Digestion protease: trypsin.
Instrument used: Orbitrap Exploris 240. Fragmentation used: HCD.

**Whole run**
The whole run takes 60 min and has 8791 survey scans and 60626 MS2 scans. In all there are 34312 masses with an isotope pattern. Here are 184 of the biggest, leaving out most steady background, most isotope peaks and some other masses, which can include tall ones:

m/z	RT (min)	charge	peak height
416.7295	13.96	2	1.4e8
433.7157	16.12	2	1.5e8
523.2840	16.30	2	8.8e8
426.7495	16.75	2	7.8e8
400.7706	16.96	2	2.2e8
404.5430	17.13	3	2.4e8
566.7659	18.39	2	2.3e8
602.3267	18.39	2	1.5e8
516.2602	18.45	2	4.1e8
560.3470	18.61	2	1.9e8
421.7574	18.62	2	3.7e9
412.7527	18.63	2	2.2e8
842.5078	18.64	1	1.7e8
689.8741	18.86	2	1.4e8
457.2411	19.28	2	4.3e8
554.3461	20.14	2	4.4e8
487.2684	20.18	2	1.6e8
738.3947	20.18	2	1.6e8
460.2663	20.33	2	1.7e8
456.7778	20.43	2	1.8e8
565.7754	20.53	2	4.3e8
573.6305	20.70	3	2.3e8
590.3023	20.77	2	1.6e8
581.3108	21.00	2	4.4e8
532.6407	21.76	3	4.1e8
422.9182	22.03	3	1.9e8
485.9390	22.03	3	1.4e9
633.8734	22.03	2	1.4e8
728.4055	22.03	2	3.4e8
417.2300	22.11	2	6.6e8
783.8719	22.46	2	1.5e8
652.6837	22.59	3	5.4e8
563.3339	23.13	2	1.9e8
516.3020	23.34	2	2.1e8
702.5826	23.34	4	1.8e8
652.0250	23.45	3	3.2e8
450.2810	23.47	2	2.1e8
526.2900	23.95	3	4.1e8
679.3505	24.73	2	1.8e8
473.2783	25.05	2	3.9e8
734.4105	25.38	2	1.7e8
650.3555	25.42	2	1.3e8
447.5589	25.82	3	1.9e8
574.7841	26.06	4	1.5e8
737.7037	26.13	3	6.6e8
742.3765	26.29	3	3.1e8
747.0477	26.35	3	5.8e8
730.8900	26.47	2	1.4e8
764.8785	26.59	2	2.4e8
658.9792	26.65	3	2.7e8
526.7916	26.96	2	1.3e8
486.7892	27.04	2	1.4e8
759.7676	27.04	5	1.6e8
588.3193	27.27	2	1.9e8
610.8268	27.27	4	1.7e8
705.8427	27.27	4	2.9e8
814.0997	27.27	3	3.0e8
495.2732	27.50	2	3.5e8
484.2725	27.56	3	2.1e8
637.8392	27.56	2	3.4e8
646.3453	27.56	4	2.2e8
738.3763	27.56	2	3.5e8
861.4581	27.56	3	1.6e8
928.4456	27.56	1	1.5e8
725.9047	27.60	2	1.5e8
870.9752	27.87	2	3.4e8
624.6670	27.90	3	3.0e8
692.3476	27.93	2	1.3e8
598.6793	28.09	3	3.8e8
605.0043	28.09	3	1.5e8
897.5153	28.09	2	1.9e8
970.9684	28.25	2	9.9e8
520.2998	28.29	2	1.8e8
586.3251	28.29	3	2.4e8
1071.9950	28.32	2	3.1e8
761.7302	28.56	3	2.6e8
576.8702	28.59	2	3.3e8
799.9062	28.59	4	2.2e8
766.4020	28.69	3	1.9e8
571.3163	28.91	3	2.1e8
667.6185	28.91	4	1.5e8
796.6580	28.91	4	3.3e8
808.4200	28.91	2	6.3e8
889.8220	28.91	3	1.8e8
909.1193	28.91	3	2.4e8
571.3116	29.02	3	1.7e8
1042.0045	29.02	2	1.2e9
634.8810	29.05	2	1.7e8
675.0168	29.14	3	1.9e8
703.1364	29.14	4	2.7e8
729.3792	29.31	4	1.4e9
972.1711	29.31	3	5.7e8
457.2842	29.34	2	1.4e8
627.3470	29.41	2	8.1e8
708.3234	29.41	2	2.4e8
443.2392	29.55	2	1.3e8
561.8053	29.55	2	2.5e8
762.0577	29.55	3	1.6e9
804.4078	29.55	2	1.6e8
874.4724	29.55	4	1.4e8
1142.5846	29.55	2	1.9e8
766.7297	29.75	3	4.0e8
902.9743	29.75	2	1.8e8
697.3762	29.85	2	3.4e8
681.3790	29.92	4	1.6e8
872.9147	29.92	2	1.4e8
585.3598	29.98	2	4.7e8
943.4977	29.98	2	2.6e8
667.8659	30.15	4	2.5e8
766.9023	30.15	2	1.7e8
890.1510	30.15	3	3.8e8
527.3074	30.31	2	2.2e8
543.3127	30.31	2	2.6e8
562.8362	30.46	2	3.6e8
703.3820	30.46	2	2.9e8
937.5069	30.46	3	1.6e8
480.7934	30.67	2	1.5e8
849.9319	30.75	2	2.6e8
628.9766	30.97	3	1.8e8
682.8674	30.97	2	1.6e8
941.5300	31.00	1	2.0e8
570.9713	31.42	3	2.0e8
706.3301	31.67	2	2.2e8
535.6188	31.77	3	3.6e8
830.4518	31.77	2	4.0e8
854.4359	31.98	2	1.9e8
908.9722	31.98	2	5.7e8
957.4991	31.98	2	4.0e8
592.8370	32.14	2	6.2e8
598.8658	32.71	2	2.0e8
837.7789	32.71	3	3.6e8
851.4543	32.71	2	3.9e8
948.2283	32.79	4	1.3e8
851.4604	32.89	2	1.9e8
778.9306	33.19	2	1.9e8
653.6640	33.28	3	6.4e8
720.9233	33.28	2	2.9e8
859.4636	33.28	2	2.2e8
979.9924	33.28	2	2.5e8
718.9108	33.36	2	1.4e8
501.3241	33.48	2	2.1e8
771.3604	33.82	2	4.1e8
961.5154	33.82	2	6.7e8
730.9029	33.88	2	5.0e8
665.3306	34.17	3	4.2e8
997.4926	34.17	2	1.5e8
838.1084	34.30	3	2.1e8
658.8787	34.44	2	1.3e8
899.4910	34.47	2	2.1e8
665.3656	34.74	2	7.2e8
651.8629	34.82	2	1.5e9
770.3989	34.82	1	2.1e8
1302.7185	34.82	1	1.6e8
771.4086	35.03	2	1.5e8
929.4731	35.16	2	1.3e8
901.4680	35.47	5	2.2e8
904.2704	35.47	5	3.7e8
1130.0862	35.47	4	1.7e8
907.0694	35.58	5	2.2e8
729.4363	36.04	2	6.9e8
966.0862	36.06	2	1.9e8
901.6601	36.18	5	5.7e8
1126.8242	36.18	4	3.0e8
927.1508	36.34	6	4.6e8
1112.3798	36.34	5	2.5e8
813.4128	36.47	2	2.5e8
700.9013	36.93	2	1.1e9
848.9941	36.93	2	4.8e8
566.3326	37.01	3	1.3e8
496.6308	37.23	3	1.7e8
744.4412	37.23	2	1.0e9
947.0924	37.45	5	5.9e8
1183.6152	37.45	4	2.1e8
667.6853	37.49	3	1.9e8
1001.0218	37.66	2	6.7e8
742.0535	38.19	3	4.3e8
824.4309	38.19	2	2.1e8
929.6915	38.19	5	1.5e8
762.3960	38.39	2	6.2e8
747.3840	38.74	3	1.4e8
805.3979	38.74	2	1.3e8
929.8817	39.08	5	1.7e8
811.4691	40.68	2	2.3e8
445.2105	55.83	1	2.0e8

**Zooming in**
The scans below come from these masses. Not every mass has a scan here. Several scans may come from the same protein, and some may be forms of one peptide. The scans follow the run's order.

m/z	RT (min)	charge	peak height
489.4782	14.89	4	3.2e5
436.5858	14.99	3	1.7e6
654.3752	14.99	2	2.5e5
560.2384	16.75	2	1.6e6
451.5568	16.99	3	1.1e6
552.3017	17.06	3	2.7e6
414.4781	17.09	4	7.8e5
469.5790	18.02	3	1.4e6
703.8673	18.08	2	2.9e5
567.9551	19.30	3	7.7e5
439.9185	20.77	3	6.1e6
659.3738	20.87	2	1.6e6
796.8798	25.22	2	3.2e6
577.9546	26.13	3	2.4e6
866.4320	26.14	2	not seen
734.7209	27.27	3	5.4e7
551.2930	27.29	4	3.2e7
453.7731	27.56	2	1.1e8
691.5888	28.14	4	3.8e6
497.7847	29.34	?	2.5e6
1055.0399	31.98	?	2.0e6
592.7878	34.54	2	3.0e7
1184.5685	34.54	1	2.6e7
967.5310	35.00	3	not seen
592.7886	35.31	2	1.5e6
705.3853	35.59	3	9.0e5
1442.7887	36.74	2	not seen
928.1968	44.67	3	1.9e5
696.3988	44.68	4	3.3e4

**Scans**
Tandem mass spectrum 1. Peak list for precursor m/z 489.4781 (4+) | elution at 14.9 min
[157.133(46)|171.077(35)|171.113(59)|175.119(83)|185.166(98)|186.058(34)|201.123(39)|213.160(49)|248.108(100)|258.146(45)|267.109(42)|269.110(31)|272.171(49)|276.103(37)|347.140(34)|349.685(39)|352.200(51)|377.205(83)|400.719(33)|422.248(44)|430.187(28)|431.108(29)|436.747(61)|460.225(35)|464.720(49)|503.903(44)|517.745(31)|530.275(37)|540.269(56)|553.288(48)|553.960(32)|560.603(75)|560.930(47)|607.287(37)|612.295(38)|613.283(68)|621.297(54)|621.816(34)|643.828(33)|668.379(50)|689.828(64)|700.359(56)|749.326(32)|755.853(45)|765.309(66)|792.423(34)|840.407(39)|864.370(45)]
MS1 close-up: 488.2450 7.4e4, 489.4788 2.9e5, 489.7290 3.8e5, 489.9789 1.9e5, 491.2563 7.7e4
Top candidate: TC(pam)AVMHEALHNHYTEK
Probability correct: 99%
Fragment assignments: a(2)+ (248.108), y(2)-H2O+ (258.146), b(2)+ (276.103), b(3)+ (347.140), y(3)+ (377.205), y(11)+++ (460.225), y(7)++ (464.720), y(12)+++ (503.903), y(4)+ (540.269), y(14)+++ (560.603), y(10)-H2O++ (612.295), y(10)++ (621.297), y(11)++ (689.828), y(14)++ (840.407)

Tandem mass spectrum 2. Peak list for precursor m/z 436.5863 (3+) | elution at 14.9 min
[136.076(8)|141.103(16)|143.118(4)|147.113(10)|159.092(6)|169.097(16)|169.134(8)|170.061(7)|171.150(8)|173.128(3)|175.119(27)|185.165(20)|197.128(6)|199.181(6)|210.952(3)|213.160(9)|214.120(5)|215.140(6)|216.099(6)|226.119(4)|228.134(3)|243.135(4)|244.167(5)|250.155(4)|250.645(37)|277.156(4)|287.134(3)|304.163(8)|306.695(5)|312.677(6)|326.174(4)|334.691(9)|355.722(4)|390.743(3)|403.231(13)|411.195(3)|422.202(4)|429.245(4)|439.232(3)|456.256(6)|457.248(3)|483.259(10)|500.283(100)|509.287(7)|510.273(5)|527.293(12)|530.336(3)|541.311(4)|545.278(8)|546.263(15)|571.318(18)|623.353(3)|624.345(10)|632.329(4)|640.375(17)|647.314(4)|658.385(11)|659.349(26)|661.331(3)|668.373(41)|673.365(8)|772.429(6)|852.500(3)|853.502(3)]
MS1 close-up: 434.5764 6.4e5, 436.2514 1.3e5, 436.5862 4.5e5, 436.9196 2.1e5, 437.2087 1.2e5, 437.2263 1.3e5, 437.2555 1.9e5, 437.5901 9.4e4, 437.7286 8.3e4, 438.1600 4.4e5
Top candidate: VNNKALPAPVER
Probability correct: 99%
Fragment assignments: int PA-CO (141.103), int PA (169.097), int PV-CO (169.134), y(1)+ (175.119), int PV (197.128), b(2)+ (214.120), y(4)++ (250.645), y(5)-H2O++ (277.156), y(2)-NH3+ (287.134), y(2)+ (304.163), y(6)-NH3++ (326.174), y(6)++ (334.691), y(3)+ (403.231), b(4)-NH3+ (439.232), b(4)+ (456.256), y(4)-NH3+ (483.259), y(4)+ (500.283), b(5)-H2O+ (509.287), b(5)-NH3+ (510.273), b(5)+ (527.293), y(5)+ (571.318), b(6)-NH3+ (623.353), b(6)+ (640.375), y(6)+ (668.373), y(8)+ (852.500), y(8)+ M+1 (853.502)

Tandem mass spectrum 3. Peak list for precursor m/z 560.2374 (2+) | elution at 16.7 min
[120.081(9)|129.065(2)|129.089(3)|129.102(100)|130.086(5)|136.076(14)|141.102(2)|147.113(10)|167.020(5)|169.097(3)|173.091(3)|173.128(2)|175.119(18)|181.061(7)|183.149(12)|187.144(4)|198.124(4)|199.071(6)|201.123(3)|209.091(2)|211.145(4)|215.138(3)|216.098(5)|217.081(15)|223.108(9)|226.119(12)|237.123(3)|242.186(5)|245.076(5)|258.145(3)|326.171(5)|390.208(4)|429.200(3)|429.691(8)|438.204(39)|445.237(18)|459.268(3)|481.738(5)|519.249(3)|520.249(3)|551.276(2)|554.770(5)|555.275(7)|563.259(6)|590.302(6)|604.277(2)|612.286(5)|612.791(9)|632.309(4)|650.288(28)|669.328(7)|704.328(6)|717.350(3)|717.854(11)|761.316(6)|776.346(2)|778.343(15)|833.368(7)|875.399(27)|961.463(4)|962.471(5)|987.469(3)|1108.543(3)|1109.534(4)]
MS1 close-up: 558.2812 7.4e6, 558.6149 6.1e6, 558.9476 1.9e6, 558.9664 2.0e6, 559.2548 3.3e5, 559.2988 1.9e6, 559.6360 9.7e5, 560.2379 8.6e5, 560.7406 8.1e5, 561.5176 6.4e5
Top candidate: DEPQSSWDR
Probability correct: 99%
Fragment assignments: y(1)+ (175.119), a(2)+ (217.081), b(2)+ (245.076), y(7)-H2O++ (429.200), y(7)-NH3++ (429.691), y(7)++ (438.204), y(4)+ (563.259), y(5)+ (650.288), y(6)-NH3+ (761.316), y(6)+ (778.343), y(7)+ (875.399)

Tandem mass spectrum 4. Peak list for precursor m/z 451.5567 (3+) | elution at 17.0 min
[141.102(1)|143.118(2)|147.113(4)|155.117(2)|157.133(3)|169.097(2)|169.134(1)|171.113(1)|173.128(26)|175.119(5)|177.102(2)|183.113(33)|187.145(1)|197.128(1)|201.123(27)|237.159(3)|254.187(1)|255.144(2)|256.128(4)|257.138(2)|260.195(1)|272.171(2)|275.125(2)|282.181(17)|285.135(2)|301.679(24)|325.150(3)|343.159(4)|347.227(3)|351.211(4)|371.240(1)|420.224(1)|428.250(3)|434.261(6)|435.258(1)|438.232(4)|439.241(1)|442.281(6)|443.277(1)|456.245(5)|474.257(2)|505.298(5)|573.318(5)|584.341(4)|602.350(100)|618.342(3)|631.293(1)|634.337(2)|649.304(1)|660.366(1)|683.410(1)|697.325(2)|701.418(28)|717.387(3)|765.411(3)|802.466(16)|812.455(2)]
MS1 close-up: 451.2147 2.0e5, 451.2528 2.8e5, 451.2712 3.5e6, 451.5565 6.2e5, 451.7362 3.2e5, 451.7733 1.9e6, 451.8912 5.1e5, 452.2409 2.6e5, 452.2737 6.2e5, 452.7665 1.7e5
Top candidate: HHSLSSMMAVPR
Probability correct: 90%
Fragment assignments: y(1)+ (175.119), y(2)-NH3+ (255.144), y(2)+ (272.171), b(2)+ (275.125), y(3)+ (371.240), y(4)+ (442.281), y(5)+ (573.318), b(6)-H2O+ (631.293), b(6)+ (649.304)

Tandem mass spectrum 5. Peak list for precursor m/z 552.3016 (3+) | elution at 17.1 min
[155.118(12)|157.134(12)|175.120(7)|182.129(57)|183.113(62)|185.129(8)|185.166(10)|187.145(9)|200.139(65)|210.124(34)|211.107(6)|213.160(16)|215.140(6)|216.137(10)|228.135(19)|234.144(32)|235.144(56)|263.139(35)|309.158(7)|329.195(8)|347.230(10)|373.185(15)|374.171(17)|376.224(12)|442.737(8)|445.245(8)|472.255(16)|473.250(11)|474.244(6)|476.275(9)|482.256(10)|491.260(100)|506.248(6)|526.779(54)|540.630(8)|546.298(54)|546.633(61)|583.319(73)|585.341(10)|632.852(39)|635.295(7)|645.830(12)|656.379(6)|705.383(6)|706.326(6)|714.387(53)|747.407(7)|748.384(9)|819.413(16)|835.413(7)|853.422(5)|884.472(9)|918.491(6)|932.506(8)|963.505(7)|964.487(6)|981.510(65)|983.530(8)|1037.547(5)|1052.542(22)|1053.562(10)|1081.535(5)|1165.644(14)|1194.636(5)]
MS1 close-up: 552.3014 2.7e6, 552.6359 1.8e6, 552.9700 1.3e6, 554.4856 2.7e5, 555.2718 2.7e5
Top candidate: QVYVLAPHRDELSK
Probability correct: 99%
Fragment assignments: int LA-CO (157.134), int LA (185.129), int VL-CO (185.166), a(2)+ (200.139), b(2)-H2O+ (210.124), b(2)-NH3+ (211.107), int VL (213.160), y(2)-H2O+ (216.137), b(2)+ (228.135), y(2)+ (234.144), int VY-CO (235.144), int VY (263.139), y(3)+ (347.230), b(3)-H2O+ (373.185), b(3)-NH3+ (374.171), int YVL (376.224), y(7)++ (442.737), b(4)-H2O+ (472.255), y(4)+ (476.275), y(8)-H2O++ (482.256), y(8)++ (491.260), int PHRD (506.248), y(9)++ (526.779), prec-H2O+++ (546.298), prec-NH3+++ (546.633), y(10)++ (583.319), b(5)-H2O+ (585.341), y(11)++ (632.852), int PHRDE (635.295), b(11)-H2O++ (645.830), b(6)-H2O+ (656.379), y(12)-H2O++ (705.383), y(12)++ (714.387), y(6)+ (747.407), y(7)+ (884.472), y(8)-H2O+ (963.505), y(8)-NH3+ (964.487), y(8)+ (981.510), y(9)+ (1052.542), y(10)+ (1165.644)

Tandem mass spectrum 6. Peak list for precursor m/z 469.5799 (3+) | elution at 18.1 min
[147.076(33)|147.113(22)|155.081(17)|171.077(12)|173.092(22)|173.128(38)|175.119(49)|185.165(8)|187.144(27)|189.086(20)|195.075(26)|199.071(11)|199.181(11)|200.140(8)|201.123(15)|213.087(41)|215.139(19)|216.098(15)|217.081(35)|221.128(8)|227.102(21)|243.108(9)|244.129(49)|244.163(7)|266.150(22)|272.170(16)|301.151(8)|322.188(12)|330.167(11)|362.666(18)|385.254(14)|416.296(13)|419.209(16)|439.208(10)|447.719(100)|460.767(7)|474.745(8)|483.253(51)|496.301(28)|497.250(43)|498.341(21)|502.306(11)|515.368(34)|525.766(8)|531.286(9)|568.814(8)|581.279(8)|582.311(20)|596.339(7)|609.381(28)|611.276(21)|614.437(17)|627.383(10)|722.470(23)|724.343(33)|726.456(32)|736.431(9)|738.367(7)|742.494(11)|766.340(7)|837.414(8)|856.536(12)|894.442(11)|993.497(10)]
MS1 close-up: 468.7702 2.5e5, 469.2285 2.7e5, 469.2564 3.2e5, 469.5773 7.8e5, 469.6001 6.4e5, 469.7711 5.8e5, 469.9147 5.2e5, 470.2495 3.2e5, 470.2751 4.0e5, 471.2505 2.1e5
Top candidate: KAEEEHLGVLGPQ
Probability correct: 99%
Fragment assignments: y(1)+ (147.076), b(2)+ (200.140), y(2)-NH3+ (227.102), y(2)+ (244.129), y(3)+ (301.151), b(6)++ (362.666), b(7)++ (419.209), b(8)-NH3++ (439.208), b(8)++ (447.719), b(9)++ (497.250), b(11)++ (582.311), b(7)+ (837.414), b(8)+ (894.442), b(9)+ (993.497)

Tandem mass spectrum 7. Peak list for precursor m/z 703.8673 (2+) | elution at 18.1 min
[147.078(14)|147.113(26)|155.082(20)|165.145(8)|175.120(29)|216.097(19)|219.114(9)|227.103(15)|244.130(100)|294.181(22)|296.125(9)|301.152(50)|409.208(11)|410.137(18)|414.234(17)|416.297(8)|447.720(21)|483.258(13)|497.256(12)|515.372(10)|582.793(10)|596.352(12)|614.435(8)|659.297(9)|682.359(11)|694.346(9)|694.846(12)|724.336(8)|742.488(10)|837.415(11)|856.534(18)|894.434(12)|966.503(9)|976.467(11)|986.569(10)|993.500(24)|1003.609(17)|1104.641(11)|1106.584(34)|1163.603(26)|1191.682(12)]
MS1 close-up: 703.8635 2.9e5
Same neutral mass as scan 6, in a different charge state and at about the same time. Recurring here: that scan's b(7)+, b(8)+, b(8)++, b(9)+, b(9)++, y(1)+, y(2)+ and y(3)+.
Top candidate: KAEEEHLGVLGPQ
Probability correct: 99%
Fragment assignments: y(1)+ (147.078), int GP (155.082), y(2)-NH3+ (227.103), y(2)+ (244.130), y(3)+ (301.152), y(4)+ (414.234), b(8)++ (447.720), b(9)++ (497.256), b(6)+ (724.336), b(7)+ (837.415), b(8)+ (894.434), b(9)-NH3+ (976.467), b(9)+ (993.500), b(10)+ (1106.584), b(11)+ (1163.603)

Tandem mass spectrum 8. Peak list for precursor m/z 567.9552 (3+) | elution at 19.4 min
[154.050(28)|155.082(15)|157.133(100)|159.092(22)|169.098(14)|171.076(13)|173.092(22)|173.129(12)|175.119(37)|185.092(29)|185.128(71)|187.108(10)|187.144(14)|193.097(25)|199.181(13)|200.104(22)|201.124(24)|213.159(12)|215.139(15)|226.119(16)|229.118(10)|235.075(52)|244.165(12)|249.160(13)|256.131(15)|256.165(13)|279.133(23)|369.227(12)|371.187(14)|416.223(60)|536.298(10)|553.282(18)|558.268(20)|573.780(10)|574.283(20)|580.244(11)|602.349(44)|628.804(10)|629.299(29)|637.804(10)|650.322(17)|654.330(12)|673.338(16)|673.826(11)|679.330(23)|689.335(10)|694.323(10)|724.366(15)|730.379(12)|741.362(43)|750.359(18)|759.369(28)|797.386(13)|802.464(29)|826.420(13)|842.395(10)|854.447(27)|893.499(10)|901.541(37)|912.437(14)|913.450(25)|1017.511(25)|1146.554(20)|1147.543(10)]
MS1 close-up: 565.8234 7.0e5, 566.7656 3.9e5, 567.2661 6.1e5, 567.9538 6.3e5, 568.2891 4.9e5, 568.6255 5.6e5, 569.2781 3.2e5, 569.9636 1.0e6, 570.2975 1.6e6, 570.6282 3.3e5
Top candidate: ALATAQEYLSTHPSGR
Probability correct: 99%
Fragment assignments: int AT-H2O (155.082), a(2)+ (157.133), int AT (173.092), int LS-CO (173.129), y(1)+ (175.119), int PS (185.092), b(2)+ (185.128), y(4)-NH3++ (200.104), int LS (201.124), b(3)+ (256.165), y(7)++ (371.187), y(4)+ (416.223), y(5)+ (553.282), y(10)++ (573.780), y(11)-H2O++ (628.804), y(11)-NH3++ (629.299), y(11)++ (637.804), y(6)+ (654.330), y(7)+ (741.362), y(14)-H2O++ (750.359), y(14)++ (759.369), y(8)+ (854.447), y(9)+ (1017.511), y(10)+ (1146.554)

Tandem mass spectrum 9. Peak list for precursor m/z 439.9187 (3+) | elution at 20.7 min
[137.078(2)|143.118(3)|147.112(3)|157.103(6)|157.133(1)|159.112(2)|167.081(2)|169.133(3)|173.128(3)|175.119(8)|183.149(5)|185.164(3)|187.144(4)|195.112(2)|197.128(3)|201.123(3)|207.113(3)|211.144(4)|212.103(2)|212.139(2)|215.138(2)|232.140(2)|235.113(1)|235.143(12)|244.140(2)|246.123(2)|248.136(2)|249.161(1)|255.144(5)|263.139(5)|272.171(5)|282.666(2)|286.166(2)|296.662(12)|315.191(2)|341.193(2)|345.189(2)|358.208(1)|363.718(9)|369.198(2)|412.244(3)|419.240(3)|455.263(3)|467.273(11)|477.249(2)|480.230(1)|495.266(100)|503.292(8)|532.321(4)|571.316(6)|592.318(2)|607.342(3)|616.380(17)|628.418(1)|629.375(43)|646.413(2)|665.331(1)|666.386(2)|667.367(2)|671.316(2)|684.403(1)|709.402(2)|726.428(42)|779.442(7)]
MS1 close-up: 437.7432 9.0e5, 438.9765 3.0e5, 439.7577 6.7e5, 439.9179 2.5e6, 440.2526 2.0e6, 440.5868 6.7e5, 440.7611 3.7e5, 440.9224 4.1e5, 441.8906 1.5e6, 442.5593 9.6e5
Top candidate: RSPPGPPPLFPR
Probability correct: 99%
Fragment assignments: y(1)+ (175.119), int PL-CO (183.149), int PP (195.112), int PL (211.144), b(2)+ (244.140), b(5)++ (248.136), y(2)-NH3+ (255.144), y(2)+ (272.171), b(6)++ (296.662), y(5)++ (315.191), b(3)+ (341.193), b(7)++ (345.189), int PLF (358.208), y(6)++ (363.718), y(7)++ (412.244), y(3)+ (419.240), int PPLF (455.263), a(5)+ (467.273), b(5)+ (495.266), y(4)+ (532.321), b(6)+ (592.318), y(5)+ (629.375), y(6)-NH3+ (709.402), y(6)+ (726.428)

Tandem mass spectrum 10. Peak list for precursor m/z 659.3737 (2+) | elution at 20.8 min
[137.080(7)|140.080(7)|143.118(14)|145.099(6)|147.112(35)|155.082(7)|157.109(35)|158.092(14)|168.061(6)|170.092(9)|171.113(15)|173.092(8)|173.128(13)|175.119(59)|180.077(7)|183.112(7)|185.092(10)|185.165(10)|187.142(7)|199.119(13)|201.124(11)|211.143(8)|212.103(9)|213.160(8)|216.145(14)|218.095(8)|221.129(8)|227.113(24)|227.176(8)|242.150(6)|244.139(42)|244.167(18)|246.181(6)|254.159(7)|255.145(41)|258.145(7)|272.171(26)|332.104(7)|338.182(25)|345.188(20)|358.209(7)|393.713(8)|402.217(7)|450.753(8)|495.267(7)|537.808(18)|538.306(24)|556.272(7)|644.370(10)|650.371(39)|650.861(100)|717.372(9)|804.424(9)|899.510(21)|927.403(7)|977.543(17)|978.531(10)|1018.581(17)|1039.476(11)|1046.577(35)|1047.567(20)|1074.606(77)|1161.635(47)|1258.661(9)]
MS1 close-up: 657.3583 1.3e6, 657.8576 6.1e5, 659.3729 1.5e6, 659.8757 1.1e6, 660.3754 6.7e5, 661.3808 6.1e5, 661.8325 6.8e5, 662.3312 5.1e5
The same neutral mass as scan 9, in a different charge state and at about the same time. The peaks in common include scan 9's b(2)+, b(5)+, b(7)++, y(1)+ and y(2)+.
Top candidate: RSPPGPPPLFPR
Probability correct: 99%
Fragment assignments: int PG (155.082), y(1)-H2O+ (157.109), y(1)-NH3+ (158.092), y(1)+ (175.119), int SP (185.092), int PL (211.143), a(2)+ (216.145), b(2)-NH3+ (227.113), b(2)+ (244.139), y(2)-H2O+ (254.159), y(2)-NH3+ (255.145), y(2)+ (272.171), b(7)++ (345.188), int PLF (358.209), b(8)++ (393.713), y(3)-NH3+ (402.217), b(5)+ (495.267), y(10)++ (537.808), prec-H2O++ (650.371), prec-NH3++ (650.861), b(9)+ (899.510), y(9)+ (977.543), a(10)+ (1018.581), b(10)+ (1046.577), y(10)+ (1074.606), y(11)+ (1161.635)

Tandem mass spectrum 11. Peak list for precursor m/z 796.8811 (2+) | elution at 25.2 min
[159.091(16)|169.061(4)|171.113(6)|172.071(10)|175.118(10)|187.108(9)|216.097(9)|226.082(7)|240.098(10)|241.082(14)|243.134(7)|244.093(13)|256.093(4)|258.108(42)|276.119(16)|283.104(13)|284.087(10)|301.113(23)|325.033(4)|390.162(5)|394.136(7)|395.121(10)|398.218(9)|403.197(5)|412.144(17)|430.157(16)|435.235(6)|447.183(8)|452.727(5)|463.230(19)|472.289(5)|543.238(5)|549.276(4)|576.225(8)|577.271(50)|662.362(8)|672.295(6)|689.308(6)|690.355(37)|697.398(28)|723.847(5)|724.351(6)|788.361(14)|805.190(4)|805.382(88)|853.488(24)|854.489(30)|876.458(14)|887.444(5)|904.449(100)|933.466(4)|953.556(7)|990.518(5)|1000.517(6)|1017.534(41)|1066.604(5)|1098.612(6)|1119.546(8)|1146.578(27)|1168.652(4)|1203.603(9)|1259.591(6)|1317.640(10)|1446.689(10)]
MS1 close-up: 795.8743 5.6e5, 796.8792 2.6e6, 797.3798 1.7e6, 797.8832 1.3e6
Top candidate: LGEYNIEVVEGNEQ
Probability correct: 90%
Fragment assignments: b(2)+ (171.113), y(2)-H2O+ (258.108), y(2)+ (276.119), y(3)+ (390.162), y(4)-NH3+ (430.157), y(4)+ (447.183), b(4)+ (463.230), y(5)+ (576.225), b(5)+ (577.271), b(6)+ (690.355), prec-NH3++ (788.361), b(9)-NH3+ (1000.517), b(9)+ (1017.534), b(10)+ (1146.578), b(11)+ (1203.603), b(12)+ (1317.640), b(13)+ (1446.689)

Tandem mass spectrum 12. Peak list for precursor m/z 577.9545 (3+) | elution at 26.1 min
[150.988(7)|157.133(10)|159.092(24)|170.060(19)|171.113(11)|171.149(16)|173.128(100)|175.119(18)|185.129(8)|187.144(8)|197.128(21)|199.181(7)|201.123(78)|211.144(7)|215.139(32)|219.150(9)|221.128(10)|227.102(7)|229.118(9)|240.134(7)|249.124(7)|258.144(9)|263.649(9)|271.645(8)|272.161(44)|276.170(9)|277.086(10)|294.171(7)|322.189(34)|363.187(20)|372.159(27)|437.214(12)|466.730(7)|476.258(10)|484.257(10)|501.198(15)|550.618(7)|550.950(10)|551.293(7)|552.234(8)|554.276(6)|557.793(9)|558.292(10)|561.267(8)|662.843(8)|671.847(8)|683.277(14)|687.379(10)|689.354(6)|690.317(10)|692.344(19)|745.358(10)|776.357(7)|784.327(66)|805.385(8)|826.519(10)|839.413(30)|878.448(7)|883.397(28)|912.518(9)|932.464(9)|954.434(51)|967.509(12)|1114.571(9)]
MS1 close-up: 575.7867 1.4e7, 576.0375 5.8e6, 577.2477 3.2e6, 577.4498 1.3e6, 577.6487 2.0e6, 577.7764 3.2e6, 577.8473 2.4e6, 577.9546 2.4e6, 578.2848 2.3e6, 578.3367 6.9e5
Top candidate: ELM(ox)EVFKFDTISEK
Probability correct: 99%
Fragment assignments: a(2)+ (215.139), y(2)-H2O+ (258.144), y(3)+ (363.187), b(3)-H2O+ (372.159), y(8)++ (484.257), b(4)-H2O+ (501.198), y(9)++ (557.793), y(9)++ M+1 (558.292), y(11)-H2O++ (662.843), y(11)++ (671.847), y(6)+ (692.344), y(12)++ (745.358), y(7)+ (839.413), y(8)+ (967.509), y(9)+ (1114.571)

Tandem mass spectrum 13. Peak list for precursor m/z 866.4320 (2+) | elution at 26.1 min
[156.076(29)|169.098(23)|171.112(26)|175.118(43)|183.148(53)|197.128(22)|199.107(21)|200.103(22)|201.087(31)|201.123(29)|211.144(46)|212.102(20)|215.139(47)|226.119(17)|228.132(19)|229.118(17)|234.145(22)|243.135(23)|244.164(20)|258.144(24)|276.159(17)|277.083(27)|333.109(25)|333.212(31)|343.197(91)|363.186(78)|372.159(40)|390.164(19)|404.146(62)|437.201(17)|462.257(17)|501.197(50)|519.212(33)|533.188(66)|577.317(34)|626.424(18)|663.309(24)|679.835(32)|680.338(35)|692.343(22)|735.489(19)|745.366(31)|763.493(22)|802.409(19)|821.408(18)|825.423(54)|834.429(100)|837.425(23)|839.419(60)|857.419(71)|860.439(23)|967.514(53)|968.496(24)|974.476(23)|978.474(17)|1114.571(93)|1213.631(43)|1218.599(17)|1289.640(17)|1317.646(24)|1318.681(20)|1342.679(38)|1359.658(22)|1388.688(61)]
The same neutral mass as scan 12, at another charge and at about the same time. The peaks in common include that scan's y(3)+, y(6)+, y(7)+, y(8)+, y(9)+ and y(12)++.
Top candidate: ELM(ox)EVFKFDTISEK
Probability correct: 99%
Fragment assignments: a(2)+ (215.139), b(2)+ (243.135), y(2)-H2O+ (258.144), y(2)+ (276.159), y(3)+ (363.186), b(3)-H2O+ (372.159), b(3)+ (390.164), b(4)-H2O+ (501.197), b(4)+ (519.212), y(5)+ (577.317), y(6)+ (692.343), y(12)++ (745.366), y(7)-H2O+ (821.408), prec-CH4SO++ (834.429), y(7)+ (839.419), prec-H2O++ (857.419), y(8)+ (967.514), y(9)+ (1114.571), y(10)+ (1213.631), y(11)+ (1342.679)

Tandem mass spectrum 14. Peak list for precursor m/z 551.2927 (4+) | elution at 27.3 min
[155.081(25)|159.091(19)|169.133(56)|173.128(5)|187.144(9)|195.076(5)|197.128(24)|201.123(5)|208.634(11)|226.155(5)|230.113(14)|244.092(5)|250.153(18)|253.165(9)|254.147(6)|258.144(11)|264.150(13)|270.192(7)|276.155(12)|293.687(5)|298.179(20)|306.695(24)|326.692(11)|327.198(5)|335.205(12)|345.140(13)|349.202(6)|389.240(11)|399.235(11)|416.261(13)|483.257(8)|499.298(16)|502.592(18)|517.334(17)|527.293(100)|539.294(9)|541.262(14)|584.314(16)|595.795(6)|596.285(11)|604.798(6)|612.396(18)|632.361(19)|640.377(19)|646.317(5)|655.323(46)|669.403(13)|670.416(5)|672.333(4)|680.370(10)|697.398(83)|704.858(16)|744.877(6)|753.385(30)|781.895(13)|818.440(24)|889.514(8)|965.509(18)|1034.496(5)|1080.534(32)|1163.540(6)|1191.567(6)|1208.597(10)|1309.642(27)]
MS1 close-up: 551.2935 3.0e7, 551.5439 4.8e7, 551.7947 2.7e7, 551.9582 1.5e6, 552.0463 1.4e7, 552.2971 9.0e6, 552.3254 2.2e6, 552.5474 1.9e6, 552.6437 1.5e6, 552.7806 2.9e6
Top candidate: LREQLGPVTQDFWDKLEK
Probability correct: 99%
Fragment assignments: int GP (155.081), W immonium (159.091), int PV-CO (169.133), int VT-CO (173.128), int PV (197.128), int VT (201.123), int TQ (230.113), int QD (244.092), b(2)-NH3+ (253.165), int GPV (254.147), y(2)-H2O+ (258.144), b(4)++ (264.150), b(2)+ (270.192), y(2)+ (276.155), int TQD (345.140), b(6)++ (349.202), y(3)+ (389.240), b(3)+ (399.235), y(7)++ (483.257), a(4)+ (499.298), y(12)+++ (502.592), y(4)+ (517.334), b(4)+ (527.293), int PVTQD (541.262), y(9)-H2O++ (595.795), y(9)-NH3++ (596.285), y(9)++ (604.798), y(5)+ (632.361), b(5)+ (640.377), y(10)-H2O++ (646.317), y(10)++ (655.323), a(6)+ (669.403), b(6)-NH3+ (680.370), b(6)+ (697.398), y(11)++ (704.858), y(12)-NH3++ (744.877), y(12)++ (753.385), y(13)++ (781.895), y(6)+ (818.440), y(7)+ (965.509), y(8)+ (1080.534), y(9)-NH3+ (1191.567), y(9)+ (1208.597), y(10)+ (1309.642)

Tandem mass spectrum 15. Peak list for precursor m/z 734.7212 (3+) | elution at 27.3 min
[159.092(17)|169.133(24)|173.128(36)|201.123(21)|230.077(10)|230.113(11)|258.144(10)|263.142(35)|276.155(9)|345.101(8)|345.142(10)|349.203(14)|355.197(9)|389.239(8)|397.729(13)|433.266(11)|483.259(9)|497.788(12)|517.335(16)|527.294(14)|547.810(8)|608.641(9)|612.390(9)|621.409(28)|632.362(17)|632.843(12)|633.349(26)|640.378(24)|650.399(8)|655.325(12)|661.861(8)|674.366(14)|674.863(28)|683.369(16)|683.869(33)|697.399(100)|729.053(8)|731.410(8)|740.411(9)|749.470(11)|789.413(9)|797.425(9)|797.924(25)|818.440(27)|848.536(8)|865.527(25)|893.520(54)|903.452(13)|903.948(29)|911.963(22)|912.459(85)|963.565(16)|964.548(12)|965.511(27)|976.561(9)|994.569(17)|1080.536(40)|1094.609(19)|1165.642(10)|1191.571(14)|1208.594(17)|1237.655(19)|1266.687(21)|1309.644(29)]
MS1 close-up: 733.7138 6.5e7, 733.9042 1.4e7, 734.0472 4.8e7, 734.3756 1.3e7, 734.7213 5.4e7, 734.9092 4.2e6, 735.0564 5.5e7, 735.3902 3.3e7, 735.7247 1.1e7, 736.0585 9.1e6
The same neutral mass as scan 14, at another charge and at about the same time. Recurring here: that scan's y(5)+, y(6)+, y(7)+, y(7)++, y(8)+, y(9)+, y(10)+ and y(10)++.
Top candidate: LREQLGPVTQDFWDKLEK
Probability correct: 99%
Fragment assignments: W immonium (159.092), int TQ (230.113), y(2)-H2O+ (258.144), y(2)+ (276.155), int TQD (345.142), b(6)++ (349.203), int GPVT (355.197), y(3)+ (389.239), b(7)++ (397.729), y(7)++ (483.259), b(9)++ (497.788), y(4)+ (517.335), b(4)+ (527.294), y(5)+ (632.362), b(5)+ (640.378), y(10)++ (655.325), b(6)+ (697.399), prec-NH3+++ (729.053), y(6)+ (818.440), a(8)+ (865.527), b(8)+ (893.520), y(7)+ (965.511), b(9)-H2O+ (976.561), b(9)+ (994.569), y(8)+ (1080.536), y(9)-NH3+ (1191.571), y(9)+ (1208.594), b(11)+ (1237.655), y(10)+ (1309.644)
Probable co-eluting peptide: TVTAMDVVYALKR/2 at m/z 733.90, with b(2)+ (201.123), y(5)+ (650.399), y(6)+ (749.470), y(7)+ (848.536), y(8)+ (963.565), y(9)+ (1094.609), y(10)+ (1165.642), y(11)+ (1266.687)

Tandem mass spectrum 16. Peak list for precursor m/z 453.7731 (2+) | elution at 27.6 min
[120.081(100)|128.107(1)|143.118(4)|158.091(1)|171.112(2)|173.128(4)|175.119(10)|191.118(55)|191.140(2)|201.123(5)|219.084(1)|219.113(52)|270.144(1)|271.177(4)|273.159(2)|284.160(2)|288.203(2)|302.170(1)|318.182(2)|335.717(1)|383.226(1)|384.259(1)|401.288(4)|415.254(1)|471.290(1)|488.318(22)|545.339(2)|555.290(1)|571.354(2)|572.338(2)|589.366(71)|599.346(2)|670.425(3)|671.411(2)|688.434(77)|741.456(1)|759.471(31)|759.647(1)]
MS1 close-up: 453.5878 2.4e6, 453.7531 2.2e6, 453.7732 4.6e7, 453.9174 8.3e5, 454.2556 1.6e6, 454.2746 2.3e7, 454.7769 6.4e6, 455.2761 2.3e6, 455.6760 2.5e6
Top candidate: FAVTSLLR
Probability correct: 99%
Fragment assignments: F immonium (120.081), int AV-CO (143.118), y(1)-NH3+ (158.091), int AV (171.112), int VT-CO (173.128), y(1)+ (175.119), a(2)+ (191.118), int VT (201.123), b(2)+ (219.113), y(2)-NH3+ (271.177), int TSL-H2O (284.160), y(2)+ (288.203), int TSL (302.170), b(3)+ (318.182), y(6)-H2O++ (335.717), y(3)-NH3+ (384.259), y(3)+ (401.288), int TSLL (415.254), y(4)-NH3+ (471.290), y(4)+ (488.318), y(5)-H2O+ (571.354), y(5)-NH3+ (572.338), y(5)+ (589.366), y(6)-H2O+ (670.425), y(6)-NH3+ (671.411), y(6)+ (688.434), y(7)-H2O+ (741.456), y(7)+ (759.471)

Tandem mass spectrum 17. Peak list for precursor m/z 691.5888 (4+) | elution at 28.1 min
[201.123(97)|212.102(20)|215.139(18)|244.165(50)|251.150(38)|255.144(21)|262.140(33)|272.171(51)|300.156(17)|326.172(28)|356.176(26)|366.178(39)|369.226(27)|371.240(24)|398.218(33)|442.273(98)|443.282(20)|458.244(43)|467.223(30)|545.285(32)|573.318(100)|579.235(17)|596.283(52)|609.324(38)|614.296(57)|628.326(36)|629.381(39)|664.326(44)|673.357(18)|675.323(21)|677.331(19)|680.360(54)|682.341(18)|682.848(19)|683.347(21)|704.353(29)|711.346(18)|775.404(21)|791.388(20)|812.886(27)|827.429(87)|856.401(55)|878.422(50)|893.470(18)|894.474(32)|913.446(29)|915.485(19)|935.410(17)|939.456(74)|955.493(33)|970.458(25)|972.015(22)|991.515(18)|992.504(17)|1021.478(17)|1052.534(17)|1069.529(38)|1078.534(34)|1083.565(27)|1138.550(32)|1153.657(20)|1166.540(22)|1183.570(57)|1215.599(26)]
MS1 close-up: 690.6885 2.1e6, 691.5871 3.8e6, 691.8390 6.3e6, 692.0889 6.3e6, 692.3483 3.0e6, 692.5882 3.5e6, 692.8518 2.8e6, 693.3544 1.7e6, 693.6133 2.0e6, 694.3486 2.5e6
Relative to scan 4, the neutral mass is about 1410.68 Da heavier. The peaks in common include scan 4's y(2)+, y(3)+, y(4)+ and y(5)+.
Top candidate: DIHTFPLDLSNSAHHSLSSMMAVPR
Probability correct: 99%
Fragment assignments: a(2)+ (201.123), int IH (251.150), y(2)-NH3+ (255.144), y(2)+ (272.171), int PLD (326.172), b(6)++ (356.176), b(3)+ (366.178), y(3)+ (371.240), y(4)+ (442.273), b(4)+ (467.223), y(5)+ (573.318), b(5)-H2O+ (596.283), b(5)+ (614.296), a(6)+ (683.347), y(6)+ (704.353), b(6)+ (711.346), y(7)+ (791.388), y(15)++ (812.886), y(16)++ (856.401), y(8)+ (878.422), b(8)+ (939.456), y(18)++ (970.458), y(9)+ (991.515), b(19)-H2O++ (1021.478), b(9)+ (1052.534), y(10)+ (1078.534), y(11)+ (1215.599)

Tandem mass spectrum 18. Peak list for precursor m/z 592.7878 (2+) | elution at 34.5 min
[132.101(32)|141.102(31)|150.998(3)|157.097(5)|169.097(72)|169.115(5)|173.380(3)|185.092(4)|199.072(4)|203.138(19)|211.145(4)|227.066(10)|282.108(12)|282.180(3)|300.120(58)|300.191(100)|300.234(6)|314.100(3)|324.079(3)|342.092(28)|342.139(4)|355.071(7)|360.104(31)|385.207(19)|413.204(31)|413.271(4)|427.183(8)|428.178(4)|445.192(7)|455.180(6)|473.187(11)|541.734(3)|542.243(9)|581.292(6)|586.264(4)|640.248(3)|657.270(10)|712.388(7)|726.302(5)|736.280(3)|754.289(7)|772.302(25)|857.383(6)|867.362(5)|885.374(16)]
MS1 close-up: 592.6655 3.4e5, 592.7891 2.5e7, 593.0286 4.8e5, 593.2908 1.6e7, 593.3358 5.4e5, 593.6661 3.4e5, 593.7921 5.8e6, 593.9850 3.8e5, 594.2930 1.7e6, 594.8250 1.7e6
Top candidate: EDDLPSDLPAL
Probability correct: 99%
Fragment assignments: y(1)+ (132.101), int PA-CO (141.102), int PS-CO (157.097), int PA (169.097), int PS (185.092), y(2)+ (203.138), int LP (211.145), b(2)-H2O+ (227.066), int PSD-H2O (282.108), y(3)-H2O+ (282.180), int PSD (300.120), y(3)+ (300.191), b(3)-H2O+ (342.092), b(3)+ (360.104), int DLPS (413.204), y(4)+ (413.271), a(4)+ (445.192), b(4)-H2O+ (455.180), b(4)+ (473.187), int PSDLPA (581.292), b(6)+ (657.270), y(7)+ (712.388), b(7)-H2O+ (754.289), b(7)+ (772.302), a(8)+ (857.383), b(8)-H2O+ (867.362), b(8)+ (885.374)

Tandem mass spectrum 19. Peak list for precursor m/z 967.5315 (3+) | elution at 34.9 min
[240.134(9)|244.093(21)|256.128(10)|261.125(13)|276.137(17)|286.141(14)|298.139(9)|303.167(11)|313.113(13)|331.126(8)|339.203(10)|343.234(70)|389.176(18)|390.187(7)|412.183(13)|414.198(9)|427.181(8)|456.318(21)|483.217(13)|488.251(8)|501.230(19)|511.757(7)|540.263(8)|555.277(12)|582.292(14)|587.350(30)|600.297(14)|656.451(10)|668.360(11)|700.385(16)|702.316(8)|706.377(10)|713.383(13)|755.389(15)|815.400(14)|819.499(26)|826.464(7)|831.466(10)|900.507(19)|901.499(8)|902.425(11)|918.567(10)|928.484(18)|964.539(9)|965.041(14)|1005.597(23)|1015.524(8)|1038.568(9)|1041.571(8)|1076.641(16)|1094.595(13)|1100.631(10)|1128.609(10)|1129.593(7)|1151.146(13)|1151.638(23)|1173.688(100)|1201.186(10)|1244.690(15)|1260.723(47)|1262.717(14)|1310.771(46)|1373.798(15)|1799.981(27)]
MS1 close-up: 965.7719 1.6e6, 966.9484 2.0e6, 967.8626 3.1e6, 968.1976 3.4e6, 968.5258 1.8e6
Top candidate: AVDQSVLLM(ox)KPEAELSPASVYSLLPVK
Probability correct: 99%
Fragment assignments: int DQ (244.093), int SPA (256.128), int LM(ox) (261.125), int M(ox)K (276.137), b(3)+ (286.141), int PEA (298.139), int DQS-H2O (313.113), int DQS (331.126), y(3)+ (343.234), b(4)+ (414.198), int PEAE (427.181), y(4)+ (456.318), b(5)-H2O+ (483.217), b(5)+ (501.230), int PEAEL (540.263), b(6)-H2O+ (582.292), y(11)++ (587.350), b(6)+ (600.297), b(7)+ (713.383), b(14)-H2O++ (755.389), y(7)+ (819.499), b(8)+ (826.464), y(17)++ (900.507), y(8)+ (918.567), y(18)++ (964.539), y(18)++ M+1 (965.041), y(9)+ (1005.597), y(10)+ (1076.641), y(20)++ (1094.595), y(21)++ (1151.146), y(21)++ M+1 (1151.638), y(11)+ (1173.688), y(12)+ (1260.723), y(13)+ (1373.798), y(17)+ (1799.981)

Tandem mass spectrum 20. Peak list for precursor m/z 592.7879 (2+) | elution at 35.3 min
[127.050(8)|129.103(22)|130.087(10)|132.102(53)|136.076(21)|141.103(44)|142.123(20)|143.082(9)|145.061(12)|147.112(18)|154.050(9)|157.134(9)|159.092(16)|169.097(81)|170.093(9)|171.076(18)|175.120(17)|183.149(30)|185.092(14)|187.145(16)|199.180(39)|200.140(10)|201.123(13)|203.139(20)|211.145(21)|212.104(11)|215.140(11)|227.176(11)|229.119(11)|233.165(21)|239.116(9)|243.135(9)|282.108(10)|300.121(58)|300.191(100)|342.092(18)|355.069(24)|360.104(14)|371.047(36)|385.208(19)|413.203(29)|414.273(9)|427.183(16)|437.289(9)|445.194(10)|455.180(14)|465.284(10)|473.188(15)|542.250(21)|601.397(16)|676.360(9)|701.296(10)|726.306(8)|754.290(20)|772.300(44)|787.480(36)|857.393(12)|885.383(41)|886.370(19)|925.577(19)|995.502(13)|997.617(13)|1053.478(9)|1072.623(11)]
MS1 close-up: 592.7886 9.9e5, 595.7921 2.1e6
Same precursor as scan 18. Recurring here: that scan's b(3)+, b(4)+, b(7)+, b(8)+, y(1)+, y(2)+ and y(3)+.
Top candidate: EDDLPSDLPAL
Probability correct: 99%
Fragment assignments: y(1)+ (132.102), y(2)+ (203.139), int PSD-H2O (282.108), int PSD (300.121), y(3)+ (300.191), b(3)-H2O+ (342.092), b(3)+ (360.104), int DLPS (413.203), a(4)+ (445.194), b(4)-H2O+ (455.180), b(4)+ (473.188), b(7)-H2O+ (754.290), b(7)+ (772.300), a(8)+ (857.393), b(8)+ (885.383), b(10)+ (1053.478)

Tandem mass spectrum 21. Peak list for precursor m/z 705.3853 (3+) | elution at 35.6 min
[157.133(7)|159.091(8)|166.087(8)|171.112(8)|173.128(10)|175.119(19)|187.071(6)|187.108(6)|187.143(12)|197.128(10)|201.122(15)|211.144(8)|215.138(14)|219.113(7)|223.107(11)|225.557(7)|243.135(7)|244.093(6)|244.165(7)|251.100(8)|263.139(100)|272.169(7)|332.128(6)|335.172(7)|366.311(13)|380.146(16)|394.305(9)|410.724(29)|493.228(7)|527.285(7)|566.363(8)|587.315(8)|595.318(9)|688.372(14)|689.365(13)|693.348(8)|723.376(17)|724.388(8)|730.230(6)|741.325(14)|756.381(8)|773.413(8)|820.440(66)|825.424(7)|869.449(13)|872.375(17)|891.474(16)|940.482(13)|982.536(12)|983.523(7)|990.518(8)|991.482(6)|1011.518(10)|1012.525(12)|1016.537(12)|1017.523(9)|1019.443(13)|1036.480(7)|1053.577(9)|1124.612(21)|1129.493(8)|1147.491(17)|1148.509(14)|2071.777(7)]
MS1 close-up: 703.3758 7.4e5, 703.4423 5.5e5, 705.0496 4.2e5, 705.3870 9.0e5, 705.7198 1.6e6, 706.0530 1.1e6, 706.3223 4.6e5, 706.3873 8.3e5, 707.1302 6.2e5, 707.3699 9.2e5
Top candidate: LYLDHNLIAAVAPGAFLGMK
Probability correct: 99%
Fragment assignments: y(3)+ (335.172), y(8)++ (410.724), b(9)++ (527.285), y(5)+ (595.318), y(7)+ (723.376), b(6)+ (756.381), y(8)+ (820.440), b(16)-NH3++ (825.424), b(7)+ (869.449), y(9)+ (891.474), b(8)+ (982.536), b(9)+ (1053.577), b(10)+ (1124.612)

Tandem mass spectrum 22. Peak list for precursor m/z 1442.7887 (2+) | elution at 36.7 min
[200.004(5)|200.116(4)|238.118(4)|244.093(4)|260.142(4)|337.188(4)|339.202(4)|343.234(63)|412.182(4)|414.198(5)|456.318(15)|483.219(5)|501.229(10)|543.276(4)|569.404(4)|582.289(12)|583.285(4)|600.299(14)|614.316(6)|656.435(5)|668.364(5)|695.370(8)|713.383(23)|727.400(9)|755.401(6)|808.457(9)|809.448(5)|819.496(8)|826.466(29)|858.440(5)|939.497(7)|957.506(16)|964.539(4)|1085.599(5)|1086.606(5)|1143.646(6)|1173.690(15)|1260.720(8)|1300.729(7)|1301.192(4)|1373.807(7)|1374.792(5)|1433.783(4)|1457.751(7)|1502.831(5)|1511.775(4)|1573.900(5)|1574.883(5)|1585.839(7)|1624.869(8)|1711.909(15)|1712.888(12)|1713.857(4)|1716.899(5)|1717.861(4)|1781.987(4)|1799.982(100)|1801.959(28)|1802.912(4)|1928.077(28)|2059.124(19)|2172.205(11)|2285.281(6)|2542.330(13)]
Against scan 19, the neutral mass is about 16.01 Da lighter. Shared peaks include that scan's y(3)+, y(4)+, y(7)+, y(11)+, y(12)+, y(13)+, y(17)+ and y(18)++. Moved by the same mass, divided by the ion's charge: that scan's y(20)++ to 1086.606.
Top candidate: AVDQSVLLMKPEAELSPASVYSLLPVK
Probability correct: 99%
Fragment assignments: int DQ (244.093), int MK (260.142), y(3)+ (343.234), b(4)+ (414.198), y(4)+ (456.318), b(5)-H2O+ (483.219), b(5)+ (501.229), y(5)+ (569.404), b(6)-H2O+ (582.289), b(6)+ (600.299), y(6)+ (656.435), b(7)-H2O+ (695.370), b(7)+ (713.383), b(8)-H2O+ (808.457), b(8)-NH3+ (809.448), y(7)+ (819.496), b(8)+ (826.466), b(9)-H2O+ (939.497), b(9)+ (957.506), y(18)++ (964.539), b(10)+ (1085.599), y(20)++ (1086.606), y(11)+ (1173.690), y(12)+ (1260.720), y(13)+ (1373.807), prec-H2O++ (1433.783), y(14)+ (1502.831), b(14)+ (1511.775), y(15)+ (1573.900), b(15)+ (1624.869), b(16)+ (1711.909), y(17)-H2O+ (1781.987), y(17)+ (1799.982), y(18)+ (1928.077), y(19)+ (2059.124), y(20)+ (2172.205), y(21)+ (2285.281), b(24)+ (2542.330)

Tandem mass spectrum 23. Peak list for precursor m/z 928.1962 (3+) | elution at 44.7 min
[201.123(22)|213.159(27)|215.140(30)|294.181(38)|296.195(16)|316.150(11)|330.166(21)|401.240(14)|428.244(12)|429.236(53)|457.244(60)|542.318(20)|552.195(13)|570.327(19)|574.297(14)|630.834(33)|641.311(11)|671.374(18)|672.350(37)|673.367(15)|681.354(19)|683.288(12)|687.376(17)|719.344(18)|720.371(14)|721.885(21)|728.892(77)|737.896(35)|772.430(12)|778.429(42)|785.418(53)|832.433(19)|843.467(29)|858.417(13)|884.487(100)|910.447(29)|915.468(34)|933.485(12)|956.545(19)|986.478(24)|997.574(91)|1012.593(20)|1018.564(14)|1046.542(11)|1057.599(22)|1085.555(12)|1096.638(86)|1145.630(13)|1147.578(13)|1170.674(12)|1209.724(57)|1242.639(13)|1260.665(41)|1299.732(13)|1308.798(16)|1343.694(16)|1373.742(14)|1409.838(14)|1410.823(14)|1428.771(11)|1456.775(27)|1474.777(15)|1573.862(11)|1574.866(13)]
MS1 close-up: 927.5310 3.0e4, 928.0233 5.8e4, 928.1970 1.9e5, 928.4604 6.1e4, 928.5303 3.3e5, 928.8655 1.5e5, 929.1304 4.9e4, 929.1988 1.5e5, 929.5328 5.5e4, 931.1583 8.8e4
Top candidate: ITDVIPHGAINELTVLVLVNTIYFK
Probability correct: 99%
Fragment assignments: int VI (213.159), b(2)+ (215.140), y(2)+ (294.181), int TDV (316.150), b(3)+ (330.166), a(4)+ (401.240), b(4)+ (429.236), y(3)+ (457.244), b(5)+ (542.318), y(4)+ (570.327), b(12)++ (630.834), y(5)+ (671.374), b(13)++ (687.376), b(14)-H2O++ (728.892), b(14)++ (737.896), b(15)-H2O++ (778.429), y(6)+ (785.418), y(7)+ (884.487), y(8)+ (997.574), y(9)+ (1096.638), y(10)+ (1209.724), b(12)-H2O+ (1242.639), b(12)+ (1260.665), y(11)+ (1308.798), b(13)+ (1373.742), y(12)+ (1409.838), b(14)-H2O+ (1456.775), b(14)+ (1474.777), b(15)+ (1573.862), b(15)+ M+1 (1574.866)
Probable co-eluting peptide: LSLLEELTLAENQLLR/2 at m/z 928.03, with b(2)+ (201.123), y(6)+ (772.430), y(7)+ (843.467), y(8)+ (956.545), b(9)+ (1012.593), y(9)+ (1057.599), y(11)+ (1299.732), y(12)+ (1428.771)

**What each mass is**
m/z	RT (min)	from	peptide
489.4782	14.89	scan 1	TC(pam)AVMHEALHNHYTEK
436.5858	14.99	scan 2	VNNKALPAPVER
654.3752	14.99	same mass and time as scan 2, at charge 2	VNNKALPAPVER
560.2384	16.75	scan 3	DEPQSSWDR
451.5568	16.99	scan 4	HHSLSSMMAVPR
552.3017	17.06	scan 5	QVYVLAPHRDELSK
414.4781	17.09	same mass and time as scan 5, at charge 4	QVYVLAPHRDELSK
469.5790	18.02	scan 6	KAEEEHLGVLGPQ
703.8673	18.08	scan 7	KAEEEHLGVLGPQ
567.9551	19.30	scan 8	ALATAQEYLSTHPSGR
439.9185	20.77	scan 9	RSPPGPPPLFPR
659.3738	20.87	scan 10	RSPPGPPPLFPR
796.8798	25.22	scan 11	LGEYNIEVVEGNEQ
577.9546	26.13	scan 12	ELM(ox)EVFKFDTISEK
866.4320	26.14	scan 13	ELM(ox)EVFKFDTISEK
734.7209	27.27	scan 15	LREQLGPVTQDFWDKLEK
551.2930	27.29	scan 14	LREQLGPVTQDFWDKLEK
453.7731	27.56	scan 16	FAVTSLLR
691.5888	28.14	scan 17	DIHTFPLDLSNSAHHSLSSMMAVPR
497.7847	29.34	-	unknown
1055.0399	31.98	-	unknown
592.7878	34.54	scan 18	EDDLPSDLPAL
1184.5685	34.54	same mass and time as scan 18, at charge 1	EDDLPSDLPAL
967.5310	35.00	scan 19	AVDQSVLLM(ox)KPEAELSPASVYSLLPVK
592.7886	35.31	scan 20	EDDLPSDLPAL
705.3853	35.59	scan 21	LYLDHNLIAAVAPGAFLGMK
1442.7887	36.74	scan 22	AVDQSVLLMKPEAELSPASVYSLLPVK
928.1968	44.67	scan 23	ITDVIPHGAINELTVLVLVNTIYFK
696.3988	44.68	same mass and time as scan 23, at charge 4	ITDVIPHGAINELTVLVLVNTIYFK